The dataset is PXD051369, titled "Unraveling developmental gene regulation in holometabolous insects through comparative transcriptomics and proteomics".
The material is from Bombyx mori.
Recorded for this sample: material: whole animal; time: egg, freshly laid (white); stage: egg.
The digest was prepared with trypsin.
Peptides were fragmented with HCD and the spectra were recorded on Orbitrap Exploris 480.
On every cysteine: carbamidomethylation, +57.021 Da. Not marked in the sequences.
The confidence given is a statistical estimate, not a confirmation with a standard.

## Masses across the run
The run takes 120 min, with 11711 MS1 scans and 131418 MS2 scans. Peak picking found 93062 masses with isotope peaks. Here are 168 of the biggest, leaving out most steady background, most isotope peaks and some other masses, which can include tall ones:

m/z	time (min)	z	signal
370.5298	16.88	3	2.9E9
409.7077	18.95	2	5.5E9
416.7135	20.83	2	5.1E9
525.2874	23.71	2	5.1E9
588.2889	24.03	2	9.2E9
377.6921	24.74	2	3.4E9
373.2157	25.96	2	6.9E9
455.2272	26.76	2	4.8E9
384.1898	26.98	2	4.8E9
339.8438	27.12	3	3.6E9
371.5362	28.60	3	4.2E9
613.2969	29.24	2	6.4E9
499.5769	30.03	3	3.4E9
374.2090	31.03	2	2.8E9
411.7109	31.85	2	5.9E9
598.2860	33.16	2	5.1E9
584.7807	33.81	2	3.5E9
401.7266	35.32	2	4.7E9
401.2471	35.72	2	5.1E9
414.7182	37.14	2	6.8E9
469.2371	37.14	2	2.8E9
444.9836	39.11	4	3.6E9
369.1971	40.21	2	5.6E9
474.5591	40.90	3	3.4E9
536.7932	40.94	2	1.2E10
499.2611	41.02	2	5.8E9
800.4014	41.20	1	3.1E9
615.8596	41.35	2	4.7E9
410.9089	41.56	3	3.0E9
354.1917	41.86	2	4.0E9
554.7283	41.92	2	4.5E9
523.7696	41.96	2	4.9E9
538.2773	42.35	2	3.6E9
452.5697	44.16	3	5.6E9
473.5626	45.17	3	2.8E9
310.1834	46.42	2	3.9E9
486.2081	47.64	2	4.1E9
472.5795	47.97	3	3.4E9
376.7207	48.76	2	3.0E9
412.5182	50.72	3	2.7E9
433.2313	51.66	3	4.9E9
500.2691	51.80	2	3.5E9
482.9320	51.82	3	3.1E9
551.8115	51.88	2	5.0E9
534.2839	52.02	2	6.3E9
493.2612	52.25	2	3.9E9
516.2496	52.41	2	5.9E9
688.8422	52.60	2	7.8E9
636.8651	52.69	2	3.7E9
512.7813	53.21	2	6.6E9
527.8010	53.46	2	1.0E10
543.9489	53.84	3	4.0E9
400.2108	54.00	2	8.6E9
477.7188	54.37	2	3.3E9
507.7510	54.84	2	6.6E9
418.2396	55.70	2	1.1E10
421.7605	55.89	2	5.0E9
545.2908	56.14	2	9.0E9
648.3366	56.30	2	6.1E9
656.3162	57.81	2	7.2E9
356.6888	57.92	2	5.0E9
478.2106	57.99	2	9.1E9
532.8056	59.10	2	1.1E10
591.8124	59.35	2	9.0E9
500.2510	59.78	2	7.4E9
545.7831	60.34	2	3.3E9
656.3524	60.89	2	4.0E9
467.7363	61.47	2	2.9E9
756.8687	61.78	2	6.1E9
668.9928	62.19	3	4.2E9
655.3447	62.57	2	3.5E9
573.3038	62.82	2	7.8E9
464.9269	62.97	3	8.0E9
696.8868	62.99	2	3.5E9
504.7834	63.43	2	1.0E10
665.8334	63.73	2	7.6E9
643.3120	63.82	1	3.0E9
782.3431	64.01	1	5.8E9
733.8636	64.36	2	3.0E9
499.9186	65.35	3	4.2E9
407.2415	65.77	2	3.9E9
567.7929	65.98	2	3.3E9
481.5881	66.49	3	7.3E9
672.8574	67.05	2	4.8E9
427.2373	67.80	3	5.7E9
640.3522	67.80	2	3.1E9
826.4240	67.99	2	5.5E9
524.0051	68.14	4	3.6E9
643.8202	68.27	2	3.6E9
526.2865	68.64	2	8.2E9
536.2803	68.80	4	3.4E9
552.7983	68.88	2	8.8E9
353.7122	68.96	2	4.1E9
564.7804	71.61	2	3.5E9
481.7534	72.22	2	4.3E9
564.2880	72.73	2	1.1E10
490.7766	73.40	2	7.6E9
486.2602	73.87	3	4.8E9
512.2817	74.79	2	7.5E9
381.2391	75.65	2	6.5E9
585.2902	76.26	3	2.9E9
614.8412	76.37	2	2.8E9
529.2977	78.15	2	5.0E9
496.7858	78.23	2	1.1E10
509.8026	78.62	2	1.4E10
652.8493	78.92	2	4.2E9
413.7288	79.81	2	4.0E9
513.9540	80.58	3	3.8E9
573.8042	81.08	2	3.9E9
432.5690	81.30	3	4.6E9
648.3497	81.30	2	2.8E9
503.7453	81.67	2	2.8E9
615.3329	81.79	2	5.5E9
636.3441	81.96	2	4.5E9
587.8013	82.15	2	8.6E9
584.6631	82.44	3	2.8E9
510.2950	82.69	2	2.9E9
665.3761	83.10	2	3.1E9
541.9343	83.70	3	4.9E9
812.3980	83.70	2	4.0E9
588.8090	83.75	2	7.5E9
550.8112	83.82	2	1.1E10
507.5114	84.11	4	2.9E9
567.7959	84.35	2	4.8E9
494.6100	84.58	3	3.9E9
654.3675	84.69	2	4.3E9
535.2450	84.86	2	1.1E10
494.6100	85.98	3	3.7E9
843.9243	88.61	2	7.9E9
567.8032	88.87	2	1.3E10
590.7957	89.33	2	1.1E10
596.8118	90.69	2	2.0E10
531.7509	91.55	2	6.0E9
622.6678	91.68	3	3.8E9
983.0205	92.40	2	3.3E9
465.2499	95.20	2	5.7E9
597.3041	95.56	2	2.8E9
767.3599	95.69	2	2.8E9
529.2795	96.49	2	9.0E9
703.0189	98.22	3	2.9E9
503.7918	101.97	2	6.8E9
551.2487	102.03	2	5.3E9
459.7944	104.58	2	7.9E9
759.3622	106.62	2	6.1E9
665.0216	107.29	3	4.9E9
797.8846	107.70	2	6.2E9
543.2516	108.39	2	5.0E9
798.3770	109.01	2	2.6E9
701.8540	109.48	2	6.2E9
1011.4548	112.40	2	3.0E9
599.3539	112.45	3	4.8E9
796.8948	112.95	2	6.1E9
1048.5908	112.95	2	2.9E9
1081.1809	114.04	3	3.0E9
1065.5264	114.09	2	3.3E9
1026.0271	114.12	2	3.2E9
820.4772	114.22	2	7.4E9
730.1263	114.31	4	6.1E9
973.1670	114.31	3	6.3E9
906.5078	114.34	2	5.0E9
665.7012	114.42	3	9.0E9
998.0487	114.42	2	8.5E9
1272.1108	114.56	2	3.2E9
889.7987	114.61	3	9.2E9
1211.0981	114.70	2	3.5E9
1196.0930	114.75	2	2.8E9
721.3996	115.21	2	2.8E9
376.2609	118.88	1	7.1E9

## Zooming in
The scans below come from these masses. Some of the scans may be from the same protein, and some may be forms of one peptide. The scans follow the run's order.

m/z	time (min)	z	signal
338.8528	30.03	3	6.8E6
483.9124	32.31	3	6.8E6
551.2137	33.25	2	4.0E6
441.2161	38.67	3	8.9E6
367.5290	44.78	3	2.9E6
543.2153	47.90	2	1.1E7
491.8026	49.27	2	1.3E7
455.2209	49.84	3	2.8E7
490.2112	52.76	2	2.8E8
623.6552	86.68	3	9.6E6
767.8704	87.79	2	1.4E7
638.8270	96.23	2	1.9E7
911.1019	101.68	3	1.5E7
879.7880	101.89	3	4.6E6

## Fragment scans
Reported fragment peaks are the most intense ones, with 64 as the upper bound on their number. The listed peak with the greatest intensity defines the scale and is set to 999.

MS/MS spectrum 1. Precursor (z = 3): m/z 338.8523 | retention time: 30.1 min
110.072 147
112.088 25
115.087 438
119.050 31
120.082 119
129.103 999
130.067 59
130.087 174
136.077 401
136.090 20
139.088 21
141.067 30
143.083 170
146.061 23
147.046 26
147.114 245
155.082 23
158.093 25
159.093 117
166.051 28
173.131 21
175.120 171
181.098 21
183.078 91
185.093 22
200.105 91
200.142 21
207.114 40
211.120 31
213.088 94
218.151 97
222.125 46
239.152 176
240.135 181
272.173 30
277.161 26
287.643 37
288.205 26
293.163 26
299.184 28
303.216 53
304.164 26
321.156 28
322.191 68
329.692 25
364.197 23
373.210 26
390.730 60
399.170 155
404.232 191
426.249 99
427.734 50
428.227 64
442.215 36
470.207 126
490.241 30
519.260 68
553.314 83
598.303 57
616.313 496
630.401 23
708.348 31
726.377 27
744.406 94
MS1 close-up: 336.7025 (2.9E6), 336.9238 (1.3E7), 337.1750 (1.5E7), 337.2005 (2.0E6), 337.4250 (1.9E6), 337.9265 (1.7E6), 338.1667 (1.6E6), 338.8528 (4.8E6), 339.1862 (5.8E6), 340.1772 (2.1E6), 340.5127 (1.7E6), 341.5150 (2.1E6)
Potential peptides:
1) AAQKPDWAK - 0.99
Source protein: LDLR chaperone boca (101745690, A0A8R2AQU8)
Matched peaks:
a2+ 115.087
y1-H2O+ 129.103
y1-NH3+ 130.087
b2+ 143.083
y1+ 147.114
immonium W 159.093
y2-H2O+ 200.142
y2+ 218.151
b5-NH3++ 240.135
y6-NH3++ 364.197
int. PDW 399.170
y3+ 404.232
y7-H2O++ 427.734
y7-NH3++ 428.227
int. PDWA 470.207
y4+ 519.260
y5-H2O+ 598.303
y5+ 616.313
y6+ 744.406

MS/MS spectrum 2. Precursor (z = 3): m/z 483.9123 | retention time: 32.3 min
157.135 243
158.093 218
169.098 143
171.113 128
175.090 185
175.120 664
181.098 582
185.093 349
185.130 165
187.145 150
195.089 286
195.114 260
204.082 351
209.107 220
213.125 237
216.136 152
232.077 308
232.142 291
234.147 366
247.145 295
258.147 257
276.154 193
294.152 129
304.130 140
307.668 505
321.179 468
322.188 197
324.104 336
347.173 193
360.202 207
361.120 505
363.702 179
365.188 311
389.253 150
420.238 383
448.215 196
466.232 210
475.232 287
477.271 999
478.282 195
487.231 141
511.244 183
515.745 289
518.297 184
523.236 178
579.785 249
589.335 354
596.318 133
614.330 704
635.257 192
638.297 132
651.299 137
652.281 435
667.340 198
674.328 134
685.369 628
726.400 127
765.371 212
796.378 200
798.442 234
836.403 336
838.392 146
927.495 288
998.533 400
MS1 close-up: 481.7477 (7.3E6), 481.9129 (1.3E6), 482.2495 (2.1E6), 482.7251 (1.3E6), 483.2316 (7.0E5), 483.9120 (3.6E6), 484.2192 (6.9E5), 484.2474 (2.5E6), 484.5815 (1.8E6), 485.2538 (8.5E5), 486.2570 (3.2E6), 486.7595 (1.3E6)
Potential peptides:
1) KYCAEIAHGVSSK - 0.99
Source protein: 60S ribosomal protein L32 (RpL32, Q5UAQ6)
Matched peaks:
int. IA-CO 157.135
int. IA 185.130
int. HG 195.089
int. CA-CO 204.082
int. AH 209.107
y2-H2O+ 216.136
int. CA 232.077
y2+ 234.147
y6++ 307.668
y3+ 321.179
int. IAH 322.188
int. YC 324.104
int. CAE 361.120
y5+ 477.271
b8++ 487.231
b9++ 515.745
b4+ 523.236
y11++ 579.785
y6-H2O+ 596.318
y6+ 614.330
b5-NH3+ 635.257
b5+ 652.281
y7+ 685.369
b6+ 765.371
y8+ 798.442
b7+ 836.403
y9+ 927.495
y10+ 998.533

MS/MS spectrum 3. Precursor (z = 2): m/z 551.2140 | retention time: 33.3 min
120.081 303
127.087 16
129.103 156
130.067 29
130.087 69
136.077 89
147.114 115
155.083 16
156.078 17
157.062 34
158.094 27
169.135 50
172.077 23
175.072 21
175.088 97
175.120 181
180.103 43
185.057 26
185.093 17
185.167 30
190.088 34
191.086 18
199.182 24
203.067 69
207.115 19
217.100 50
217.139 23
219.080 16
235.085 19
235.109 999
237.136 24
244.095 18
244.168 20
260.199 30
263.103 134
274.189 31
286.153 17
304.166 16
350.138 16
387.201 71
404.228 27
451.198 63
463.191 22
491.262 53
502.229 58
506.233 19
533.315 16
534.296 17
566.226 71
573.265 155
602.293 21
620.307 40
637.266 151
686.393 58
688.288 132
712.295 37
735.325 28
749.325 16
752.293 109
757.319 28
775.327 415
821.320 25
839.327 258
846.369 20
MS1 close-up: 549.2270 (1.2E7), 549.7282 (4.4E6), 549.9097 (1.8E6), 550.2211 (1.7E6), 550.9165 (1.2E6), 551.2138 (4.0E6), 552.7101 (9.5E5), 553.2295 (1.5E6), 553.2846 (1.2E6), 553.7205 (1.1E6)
Potential peptides:
1) DFSDADM(ox)ER - 0.99
Source protein: LDLR chaperone boca (101745690, A0A8R2AQU8)
Matched peaks:
immonium F 120.081
y1-NH3+ 158.094
int. SD-CO 175.072
y1+ 175.120
int. SD-H2O 185.057
int. SD 203.067
a2+ 235.109
b2+ 263.103
y2-H2O+ 286.153
y2+ 304.166
b3+ 350.138
y3-CH4SO+ 387.201
y3+ 451.198
y4-CH4SO+ 502.229
y4+ 566.226
y5-CH4SO+ 573.265
y5+ 637.266
y6+ 752.293
y7-CH4SO+ 775.327
y7-H2O+ 821.320
y7+ 839.327

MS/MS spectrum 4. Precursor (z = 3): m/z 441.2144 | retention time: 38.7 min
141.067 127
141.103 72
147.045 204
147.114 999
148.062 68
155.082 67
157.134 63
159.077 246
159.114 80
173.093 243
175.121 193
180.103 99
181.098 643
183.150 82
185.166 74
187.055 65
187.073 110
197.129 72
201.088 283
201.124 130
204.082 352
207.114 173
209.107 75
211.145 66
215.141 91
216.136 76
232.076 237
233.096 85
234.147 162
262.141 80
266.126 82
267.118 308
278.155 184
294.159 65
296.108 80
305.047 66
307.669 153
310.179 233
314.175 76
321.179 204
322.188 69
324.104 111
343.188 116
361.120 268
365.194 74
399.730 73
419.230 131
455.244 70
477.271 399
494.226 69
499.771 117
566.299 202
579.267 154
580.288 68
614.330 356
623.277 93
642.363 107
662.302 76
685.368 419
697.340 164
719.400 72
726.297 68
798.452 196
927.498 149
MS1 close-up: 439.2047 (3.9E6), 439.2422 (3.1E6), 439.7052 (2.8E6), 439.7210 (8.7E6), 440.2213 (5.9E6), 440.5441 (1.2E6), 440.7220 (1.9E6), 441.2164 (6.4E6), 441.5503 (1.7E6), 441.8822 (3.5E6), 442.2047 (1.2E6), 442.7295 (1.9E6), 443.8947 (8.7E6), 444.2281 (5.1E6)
Relative to scan 2, this peptide measures about 128.09 Da lighter. Shared peaks include that scan's y2+, y3+, y5+, y6+, y6++, y7+, y8+ and y9+.
Potential peptides:
1) YCAEIAHGVSSK - 0.99
Source protein: 60S ribosomal protein L32 (RpL32, Q5UAQ6)
Matched peaks:
y1+ 147.114
y2-H2O+ 216.136
y2+ 234.147
int. AHG 266.126
int. HGV 294.159
a2+ 296.108
y6++ 307.669
int. AEI 314.175
y3+ 321.179
int. IAH 322.188
b2+ 324.104
y7++ 343.188
int. CAE 361.120
int. AHGV 365.194
y8++ 399.730
y9-H2O++ 455.244
y5+ 477.271
y10++ 499.771
y6+ 614.330
y7+ 685.368
y8+ 798.452
y9+ 927.498

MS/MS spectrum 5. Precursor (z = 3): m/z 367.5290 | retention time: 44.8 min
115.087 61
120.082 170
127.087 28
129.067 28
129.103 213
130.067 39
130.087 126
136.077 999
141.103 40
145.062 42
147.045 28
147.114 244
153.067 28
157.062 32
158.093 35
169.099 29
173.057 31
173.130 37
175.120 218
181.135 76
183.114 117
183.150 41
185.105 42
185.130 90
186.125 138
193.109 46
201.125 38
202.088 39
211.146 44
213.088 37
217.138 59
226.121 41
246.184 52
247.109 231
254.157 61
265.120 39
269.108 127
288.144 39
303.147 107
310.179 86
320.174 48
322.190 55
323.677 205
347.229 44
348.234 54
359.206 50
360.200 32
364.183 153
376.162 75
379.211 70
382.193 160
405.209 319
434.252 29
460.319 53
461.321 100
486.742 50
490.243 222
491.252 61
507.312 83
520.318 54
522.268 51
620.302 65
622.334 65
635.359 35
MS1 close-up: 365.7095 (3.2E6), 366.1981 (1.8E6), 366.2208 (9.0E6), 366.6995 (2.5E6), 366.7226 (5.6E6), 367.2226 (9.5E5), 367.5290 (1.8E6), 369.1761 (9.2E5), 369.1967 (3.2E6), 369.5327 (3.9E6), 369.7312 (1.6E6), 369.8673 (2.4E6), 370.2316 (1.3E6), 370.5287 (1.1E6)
Potential peptides:
1) HMLPN(deam)GFRK - 0.99
Source protein: 60S ribosomal protein L32 (RpL32, Q5UAQ6)
Matched peaks:
immonium F 120.082
y1-H2O+ 129.103
y1-NH3+ 130.087
y1+ 147.114
y4++ 254.157
b2+ 269.108
y6++ 360.200
b3-H2O+ 364.183
b3+ 382.193
y4+ 507.312
y5+ 622.334

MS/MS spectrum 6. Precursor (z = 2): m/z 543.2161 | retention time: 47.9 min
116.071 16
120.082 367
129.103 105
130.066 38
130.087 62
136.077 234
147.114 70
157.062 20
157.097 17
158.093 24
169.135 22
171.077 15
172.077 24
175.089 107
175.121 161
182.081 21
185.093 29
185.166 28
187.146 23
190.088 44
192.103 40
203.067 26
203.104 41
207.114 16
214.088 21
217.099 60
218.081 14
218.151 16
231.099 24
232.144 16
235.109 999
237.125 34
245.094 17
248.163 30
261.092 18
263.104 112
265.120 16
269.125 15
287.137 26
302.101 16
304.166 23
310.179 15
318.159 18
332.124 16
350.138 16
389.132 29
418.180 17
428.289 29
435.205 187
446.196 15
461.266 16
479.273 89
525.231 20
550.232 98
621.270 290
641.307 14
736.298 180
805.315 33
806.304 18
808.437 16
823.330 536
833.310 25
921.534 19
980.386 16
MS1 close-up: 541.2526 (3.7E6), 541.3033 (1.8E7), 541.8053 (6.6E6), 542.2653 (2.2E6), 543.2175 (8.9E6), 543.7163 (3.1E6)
Compared with scan 3, the neutral mass is about 16.00 Da lighter. The peaks in common include that scan's b2+, b3+, y1+ and y2+. Moved by the same mass: that scan's y3+ to 435.205, y4+ to 550.232, y5+ to 621.270, y6+ to 736.298, y7+ to 823.330.
Potential peptides:
1) DFSDADMER - 0.99
Source protein: LDLR chaperone boca (101745690, A0A8R2AQU8)
Matched peaks:
immonium F 120.082
y1-NH3+ 158.093
y1+ 175.121
int. SD 203.067
a2+ 235.109
b2-H2O+ 245.094
int. ME 261.092
b2+ 263.104
y2-NH3+ 287.137
int. DAD 302.101
y2+ 304.166
b3-H2O+ 332.124
b3+ 350.138
int. SDAD 389.132
y3-NH3+ 418.180
y3+ 435.205
y4+ 550.232
y5+ 621.270
y6+ 736.298
y7-H2O+ 805.315
y7-NH3+ 806.304
y7+ 823.330

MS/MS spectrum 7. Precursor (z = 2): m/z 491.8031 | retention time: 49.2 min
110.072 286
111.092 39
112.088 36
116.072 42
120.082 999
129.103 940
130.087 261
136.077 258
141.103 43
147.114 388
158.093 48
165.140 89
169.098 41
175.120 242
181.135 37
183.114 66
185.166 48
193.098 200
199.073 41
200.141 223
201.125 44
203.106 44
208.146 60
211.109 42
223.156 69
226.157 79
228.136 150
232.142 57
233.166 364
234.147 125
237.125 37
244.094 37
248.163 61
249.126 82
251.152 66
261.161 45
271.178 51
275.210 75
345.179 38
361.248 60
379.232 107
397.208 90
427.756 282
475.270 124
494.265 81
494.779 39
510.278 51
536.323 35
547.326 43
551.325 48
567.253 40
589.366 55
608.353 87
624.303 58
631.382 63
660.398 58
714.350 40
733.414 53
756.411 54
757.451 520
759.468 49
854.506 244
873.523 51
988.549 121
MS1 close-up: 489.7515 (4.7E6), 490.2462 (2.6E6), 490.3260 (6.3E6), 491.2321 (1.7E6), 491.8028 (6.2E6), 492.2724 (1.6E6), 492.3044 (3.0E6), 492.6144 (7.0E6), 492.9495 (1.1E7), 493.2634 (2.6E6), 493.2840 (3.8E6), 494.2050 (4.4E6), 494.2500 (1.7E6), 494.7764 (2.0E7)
Potential peptides:
1) KPPALDLTK - 0.99
Source protein: LDLR chaperone boca (101745690, A0A8R2AQU8)
Matched peaks:
y1-H2O+ 129.103
y1-NH3+ 130.087
y1+ 147.114
b2-H2O+ 208.146
b2+ 226.157
y2+ 248.163
y3+ 361.248
y7++ 379.232
y8++ 427.756
int. PPALD 494.265
y5+ 589.366
y6+ 660.398
y7+ 757.451
y8+ 854.506

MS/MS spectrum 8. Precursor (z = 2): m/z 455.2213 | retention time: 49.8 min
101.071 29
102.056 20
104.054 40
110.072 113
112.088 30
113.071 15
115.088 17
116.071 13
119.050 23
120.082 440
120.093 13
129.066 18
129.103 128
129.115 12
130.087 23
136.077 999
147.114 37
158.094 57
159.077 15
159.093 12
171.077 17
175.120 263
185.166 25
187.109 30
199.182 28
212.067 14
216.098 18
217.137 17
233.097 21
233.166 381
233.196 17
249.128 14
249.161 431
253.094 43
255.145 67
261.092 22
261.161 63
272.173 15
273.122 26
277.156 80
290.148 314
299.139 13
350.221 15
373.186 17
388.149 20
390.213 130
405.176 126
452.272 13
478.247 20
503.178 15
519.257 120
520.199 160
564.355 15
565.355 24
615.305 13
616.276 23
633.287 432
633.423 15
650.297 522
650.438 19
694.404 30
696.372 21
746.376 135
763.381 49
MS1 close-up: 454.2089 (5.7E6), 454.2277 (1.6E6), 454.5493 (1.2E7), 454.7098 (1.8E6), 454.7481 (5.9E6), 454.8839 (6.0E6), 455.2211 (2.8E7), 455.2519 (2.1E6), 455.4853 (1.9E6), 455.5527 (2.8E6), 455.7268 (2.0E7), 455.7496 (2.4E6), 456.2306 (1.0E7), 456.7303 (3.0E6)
Potential peptides:
1) YLIDDDR - 0.99
Source protein: LDLR chaperone boca (101745690, A0A8R2AQU8)
Matched peaks:
immonium R-NH3 112.088
immonium R 129.115
immonium Y 136.077
y1-NH3+ 158.094
y1+ 175.120
a2+ 249.161
y2-NH3+ 273.122
b2+ 277.156
y2+ 290.148
y3-NH3+ 388.149
y3+ 405.176
y4-NH3+ 503.178
y4+ 520.199
y5+ 633.287
y6+ 746.376

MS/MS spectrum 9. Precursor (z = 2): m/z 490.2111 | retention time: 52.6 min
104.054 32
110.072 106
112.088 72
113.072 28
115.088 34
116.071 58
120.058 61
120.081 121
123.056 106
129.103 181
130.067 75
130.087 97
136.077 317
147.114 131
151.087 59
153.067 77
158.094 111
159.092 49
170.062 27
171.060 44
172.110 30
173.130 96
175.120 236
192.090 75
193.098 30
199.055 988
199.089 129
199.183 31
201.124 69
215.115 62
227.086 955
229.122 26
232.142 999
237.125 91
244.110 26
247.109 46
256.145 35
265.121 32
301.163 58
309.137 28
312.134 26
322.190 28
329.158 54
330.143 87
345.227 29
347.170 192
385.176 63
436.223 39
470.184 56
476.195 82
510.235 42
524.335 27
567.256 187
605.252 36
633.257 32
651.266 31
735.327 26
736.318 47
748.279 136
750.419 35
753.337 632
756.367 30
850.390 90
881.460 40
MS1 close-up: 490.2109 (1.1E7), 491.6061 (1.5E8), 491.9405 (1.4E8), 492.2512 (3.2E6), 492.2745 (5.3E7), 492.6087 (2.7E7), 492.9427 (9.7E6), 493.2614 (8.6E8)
Potential peptides:
1) DGEAPYDGR - 0.45
2) something else - 0.55
Source protein: Protein kinase domain-containing protein (A0A8R1WMB5), if the peptide is right
Matched peaks:
immonium R-NH3 112.088
immonium Y 136.077
y1-NH3+ 158.094
y1+ 175.120
y2-NH3+ 215.115
y2+ 232.142
y4-NH3++ 247.109
y3-H2O+ 329.158
y3-NH3+ 330.143
y3+ 347.170
y4+ 510.235
b6+ 633.257
b7+ 748.279

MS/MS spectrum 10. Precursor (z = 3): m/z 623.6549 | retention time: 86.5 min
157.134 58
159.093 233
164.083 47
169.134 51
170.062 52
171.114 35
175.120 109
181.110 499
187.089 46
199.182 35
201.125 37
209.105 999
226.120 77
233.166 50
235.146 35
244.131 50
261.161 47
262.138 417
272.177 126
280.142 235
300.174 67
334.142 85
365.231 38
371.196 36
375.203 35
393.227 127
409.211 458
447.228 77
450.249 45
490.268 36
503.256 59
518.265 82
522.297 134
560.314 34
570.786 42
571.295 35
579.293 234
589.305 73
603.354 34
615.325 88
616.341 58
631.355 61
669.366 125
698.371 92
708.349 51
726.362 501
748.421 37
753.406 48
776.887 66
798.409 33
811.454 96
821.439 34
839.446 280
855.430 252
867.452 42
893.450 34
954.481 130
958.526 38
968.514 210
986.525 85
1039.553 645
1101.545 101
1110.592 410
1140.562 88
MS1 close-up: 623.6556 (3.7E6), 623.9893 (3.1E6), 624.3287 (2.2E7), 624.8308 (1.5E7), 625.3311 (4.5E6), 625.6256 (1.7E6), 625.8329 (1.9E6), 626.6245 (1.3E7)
Potential peptides:
1) IWQTSLWSNHIQAER - 0.90
Source protein: LDLR chaperone boca (101745690, A0A8R2AQU8)
Matched peaks:
immonium W 159.093
y1+ 175.120
a2+ 272.177
b2+ 300.174
y3+ 375.203
y4+ 503.256
y9++ 570.786
y5+ 616.341
y6+ 753.406
y13-NH3++ 776.887
y7+ 867.452
y8+ 954.481
y9+ 1140.562
Probably mixed in: HAALGEFIFDK (2+, m/z 624.33): b2+ 209.105, b3+ 280.142, b4+ 393.227, y3+ 409.211, b5+ 450.249, y4+ 522.297, b6+ 579.293, y5+ 669.366, b7+ 726.362, y6+ 798.409, b8+ 839.446, y7+ 855.430, y8+ 968.514, y9+ 1039.553, b10+ 1101.545, y10+ 1110.592

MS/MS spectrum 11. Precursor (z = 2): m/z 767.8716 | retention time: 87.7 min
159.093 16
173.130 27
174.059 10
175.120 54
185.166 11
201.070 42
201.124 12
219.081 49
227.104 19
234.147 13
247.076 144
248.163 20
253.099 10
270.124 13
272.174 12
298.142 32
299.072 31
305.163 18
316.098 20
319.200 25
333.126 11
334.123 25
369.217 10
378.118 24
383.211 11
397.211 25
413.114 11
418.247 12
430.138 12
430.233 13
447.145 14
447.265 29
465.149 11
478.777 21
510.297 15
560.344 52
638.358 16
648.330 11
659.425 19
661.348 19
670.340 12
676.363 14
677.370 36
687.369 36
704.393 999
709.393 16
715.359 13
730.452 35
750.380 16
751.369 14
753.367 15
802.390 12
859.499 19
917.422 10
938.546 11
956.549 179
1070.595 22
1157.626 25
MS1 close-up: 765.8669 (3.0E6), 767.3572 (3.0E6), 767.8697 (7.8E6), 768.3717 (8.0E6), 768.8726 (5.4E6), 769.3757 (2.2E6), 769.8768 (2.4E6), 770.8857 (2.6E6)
Potential peptides:
1) MDMSNPEAVLQATK - 0.99
Source protein: LDLR chaperone boca (101745690, A0A8R2AQU8)
Matched peaks:
a2+ 219.081
b2+ 247.076
y2+ 248.163
int. PEA 298.142
y3+ 319.200
int. MSN 333.126
b3+ 378.118
int. PEAV 397.211
y4-NH3+ 430.233
b4-H2O+ 447.145
b4+ 465.149
y9++ 478.777
int. PEAVL 510.297
y5+ 560.344
int. PEAVLQ 638.358
y7+ 730.452
y8+ 859.499
y9-H2O+ 938.546
y9+ 956.549
y10+ 1070.595
y11+ 1157.626

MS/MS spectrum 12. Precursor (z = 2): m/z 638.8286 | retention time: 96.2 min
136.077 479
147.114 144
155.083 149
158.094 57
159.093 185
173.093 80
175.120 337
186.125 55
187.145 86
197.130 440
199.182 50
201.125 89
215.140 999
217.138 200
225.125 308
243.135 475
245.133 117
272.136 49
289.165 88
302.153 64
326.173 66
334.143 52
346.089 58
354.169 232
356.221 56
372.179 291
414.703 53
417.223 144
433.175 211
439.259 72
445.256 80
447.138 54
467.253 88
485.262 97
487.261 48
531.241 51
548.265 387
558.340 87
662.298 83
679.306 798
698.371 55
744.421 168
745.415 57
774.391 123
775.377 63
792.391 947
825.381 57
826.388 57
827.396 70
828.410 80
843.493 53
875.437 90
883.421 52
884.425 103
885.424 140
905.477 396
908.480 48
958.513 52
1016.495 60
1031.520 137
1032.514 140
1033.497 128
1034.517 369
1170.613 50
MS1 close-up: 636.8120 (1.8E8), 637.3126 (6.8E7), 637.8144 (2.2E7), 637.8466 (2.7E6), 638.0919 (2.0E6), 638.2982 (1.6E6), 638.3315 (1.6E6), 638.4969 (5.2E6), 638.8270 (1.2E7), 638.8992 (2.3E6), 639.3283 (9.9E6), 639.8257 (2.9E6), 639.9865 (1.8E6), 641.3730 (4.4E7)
Potential peptides:
1) ELEILMMQNR - 0.99
Source protein: 60S ribosomal protein L32 (RpL32, Q5UAQ6)
Matched peaks:
y1-NH3+ 158.094
y1+ 175.120
a2+ 215.140
int. LM-CO 217.138
b2-H2O+ 225.125
b2+ 243.135
int. LM 245.133
y2-NH3+ 272.136
y2+ 289.165
b3-H2O+ 354.169
int. LEI 356.221
b3+ 372.179
y3+ 417.223
b4-H2O+ 467.253
b4+ 485.262
int. EILM 487.261
y4-NH3+ 531.241
y4+ 548.265
y5+ 679.306
y6+ 792.391
y7+ 905.477
y8+ 1034.517

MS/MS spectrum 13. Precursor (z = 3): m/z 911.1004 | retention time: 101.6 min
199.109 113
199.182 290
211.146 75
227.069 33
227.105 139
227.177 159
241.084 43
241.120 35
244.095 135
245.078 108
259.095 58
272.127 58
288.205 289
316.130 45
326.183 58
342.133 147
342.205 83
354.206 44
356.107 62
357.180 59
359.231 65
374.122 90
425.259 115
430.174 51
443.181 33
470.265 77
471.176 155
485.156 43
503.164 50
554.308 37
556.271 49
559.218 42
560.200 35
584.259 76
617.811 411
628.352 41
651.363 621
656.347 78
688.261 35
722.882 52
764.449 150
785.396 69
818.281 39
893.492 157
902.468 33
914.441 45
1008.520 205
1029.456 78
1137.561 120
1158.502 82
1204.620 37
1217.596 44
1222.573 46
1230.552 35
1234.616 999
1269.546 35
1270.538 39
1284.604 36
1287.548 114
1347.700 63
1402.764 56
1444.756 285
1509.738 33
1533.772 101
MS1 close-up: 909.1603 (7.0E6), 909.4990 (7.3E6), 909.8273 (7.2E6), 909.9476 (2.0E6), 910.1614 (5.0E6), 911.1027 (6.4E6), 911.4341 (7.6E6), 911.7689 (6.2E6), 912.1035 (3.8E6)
Potential peptides:
1) LLDQWEEDEEPLPEDELPEHLR - 0.99
Source protein: LDLR chaperone boca (101745690, A0A8R2AQU8)
Matched peaks:
int. EP-CO 199.109
a2+ 199.182
int. PL 211.146
int. ED-H2O 227.069
int. EP 227.105
b2+ 227.177
int. EE-H2O 241.084
int. DQ 244.095
int. ED 245.078
int. EE 259.095
y2+ 288.205
int. WE 316.130
y5++ 326.183
int. PED 342.133
b3+ 342.205
int. LDQ 357.180
int. EED 374.122
int. DQW 430.174
b4+ 470.265
int. DEEP 471.176
int. EEDE 503.164
y4+ 554.308
int. DQWE 559.218
int. WEED 560.200
int. PEDEL 584.259
y10++ 617.811
a5+ 628.352
y5+ 651.363
b5+ 656.347
y12++ 722.882
y6+ 764.449
b6+ 785.396
y7+ 893.492
b7+ 914.441
y8+ 1008.520
b8+ 1029.456
y9+ 1137.561
b9+ 1158.502
y10-NH3+ 1217.596
y10+ 1234.616
b10-H2O+ 1269.546
b10-H2O+ isotope 1270.538
b10+ 1287.548
y11+ 1347.700
y12+ 1444.756

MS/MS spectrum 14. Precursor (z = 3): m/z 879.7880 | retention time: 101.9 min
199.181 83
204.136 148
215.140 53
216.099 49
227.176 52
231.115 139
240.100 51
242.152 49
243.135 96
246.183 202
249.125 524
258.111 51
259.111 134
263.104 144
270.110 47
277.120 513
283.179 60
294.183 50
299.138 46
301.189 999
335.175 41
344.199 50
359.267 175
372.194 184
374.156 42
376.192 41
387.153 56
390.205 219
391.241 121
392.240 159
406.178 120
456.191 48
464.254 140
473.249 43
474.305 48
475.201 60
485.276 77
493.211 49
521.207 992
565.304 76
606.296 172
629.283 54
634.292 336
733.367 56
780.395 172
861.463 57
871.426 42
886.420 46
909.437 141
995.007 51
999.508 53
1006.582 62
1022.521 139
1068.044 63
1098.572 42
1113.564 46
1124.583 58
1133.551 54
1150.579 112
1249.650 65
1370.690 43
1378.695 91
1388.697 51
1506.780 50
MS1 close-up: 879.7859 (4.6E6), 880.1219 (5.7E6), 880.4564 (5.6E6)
Potential peptides:
1) EFLLEQEELKEVQLESQTYPGK - 0.99
Source protein: LDLR chaperone boca (101745690, A0A8R2AQU8)
Matched peaks:
int. LL-CO 199.181
y2+ 204.136
int. LE-CO 215.140
int. SQ 216.099
int. LL 227.176
int. EQ-H2O 240.100
int. QL 242.152
int. LE 243.135
a2+ 249.125
int. EQ 258.111
b2-H2O+ 259.111
b2+ 277.120
y3-H2O+ 283.179
y3+ 301.189
b3-H2O+ 372.194
int. EQE 387.153
b3+ 390.205
y4+ 464.254
b4-H2O+ 485.276
y5+ 565.304
y7+ 780.395
b7-H2O+ 871.426
y8+ 909.437
y17-NH3++ 995.007
y9+ 1022.521
y18++ 1068.044
b9-H2O+ 1113.564
y19++ 1124.583
y10-NH3+ 1133.551
y10+ 1150.579
y11+ 1249.650
b11-H2O+ 1370.690
y12+ 1378.695
b11+ 1388.697
y13+ 1506.780

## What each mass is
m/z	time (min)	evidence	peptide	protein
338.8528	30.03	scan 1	AAQKPDWAK	LDLR chaperone boca (A0A8R2AQU8)
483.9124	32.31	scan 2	KYCAEIAHGVSSK	RpL32
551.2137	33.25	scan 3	DFSDADM(ox)ER	LDLR chaperone boca (A0A8R2AQU8)
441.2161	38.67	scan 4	YCAEIAHGVSSK	RpL32
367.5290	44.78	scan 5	HMLPN(deam)GFRK	RpL32
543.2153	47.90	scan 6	DFSDADMER	LDLR chaperone boca (A0A8R2AQU8)
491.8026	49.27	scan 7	KPPALDLTK	LDLR chaperone boca (A0A8R2AQU8)
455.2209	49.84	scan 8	YLIDDDR	LDLR chaperone boca (A0A8R2AQU8)
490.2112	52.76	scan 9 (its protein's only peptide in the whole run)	DGEAPYDGR (only a guess)	Protein kinase domain-containing protein (A0A8R1WMB5), if the peptide is right (rests on one peptide)
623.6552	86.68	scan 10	IWQTSLWSNHIQAER	LDLR chaperone boca (A0A8R2AQU8)
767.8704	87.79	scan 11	MDMSNPEAVLQATK	LDLR chaperone boca (A0A8R2AQU8)
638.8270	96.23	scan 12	ELEILMMQNR	RpL32
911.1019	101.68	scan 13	LLDQWEEDEEPLPEDELPEHLR	LDLR chaperone boca (A0A8R2AQU8)
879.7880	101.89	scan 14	EFLLEQEELKEVQLESQTYPGK	LDLR chaperone boca (A0A8R2AQU8)

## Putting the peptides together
- Scans 1, 3, 6, 7, 8, 10, 11, 13 and 14: 8 peptides of LDLR chaperone boca (101745690, A0A8R2AQU8). These scans cover residues 21-29, 34-87, 113-134 and 150-171 of its 184 residues.
- Scans 2, 4, 5 and 12: 4 peptides of 60S ribosomal protein L32 (RpL32, Q5UAQ6). These scans cover residues 67-75 and 83-105 of its 134 residues.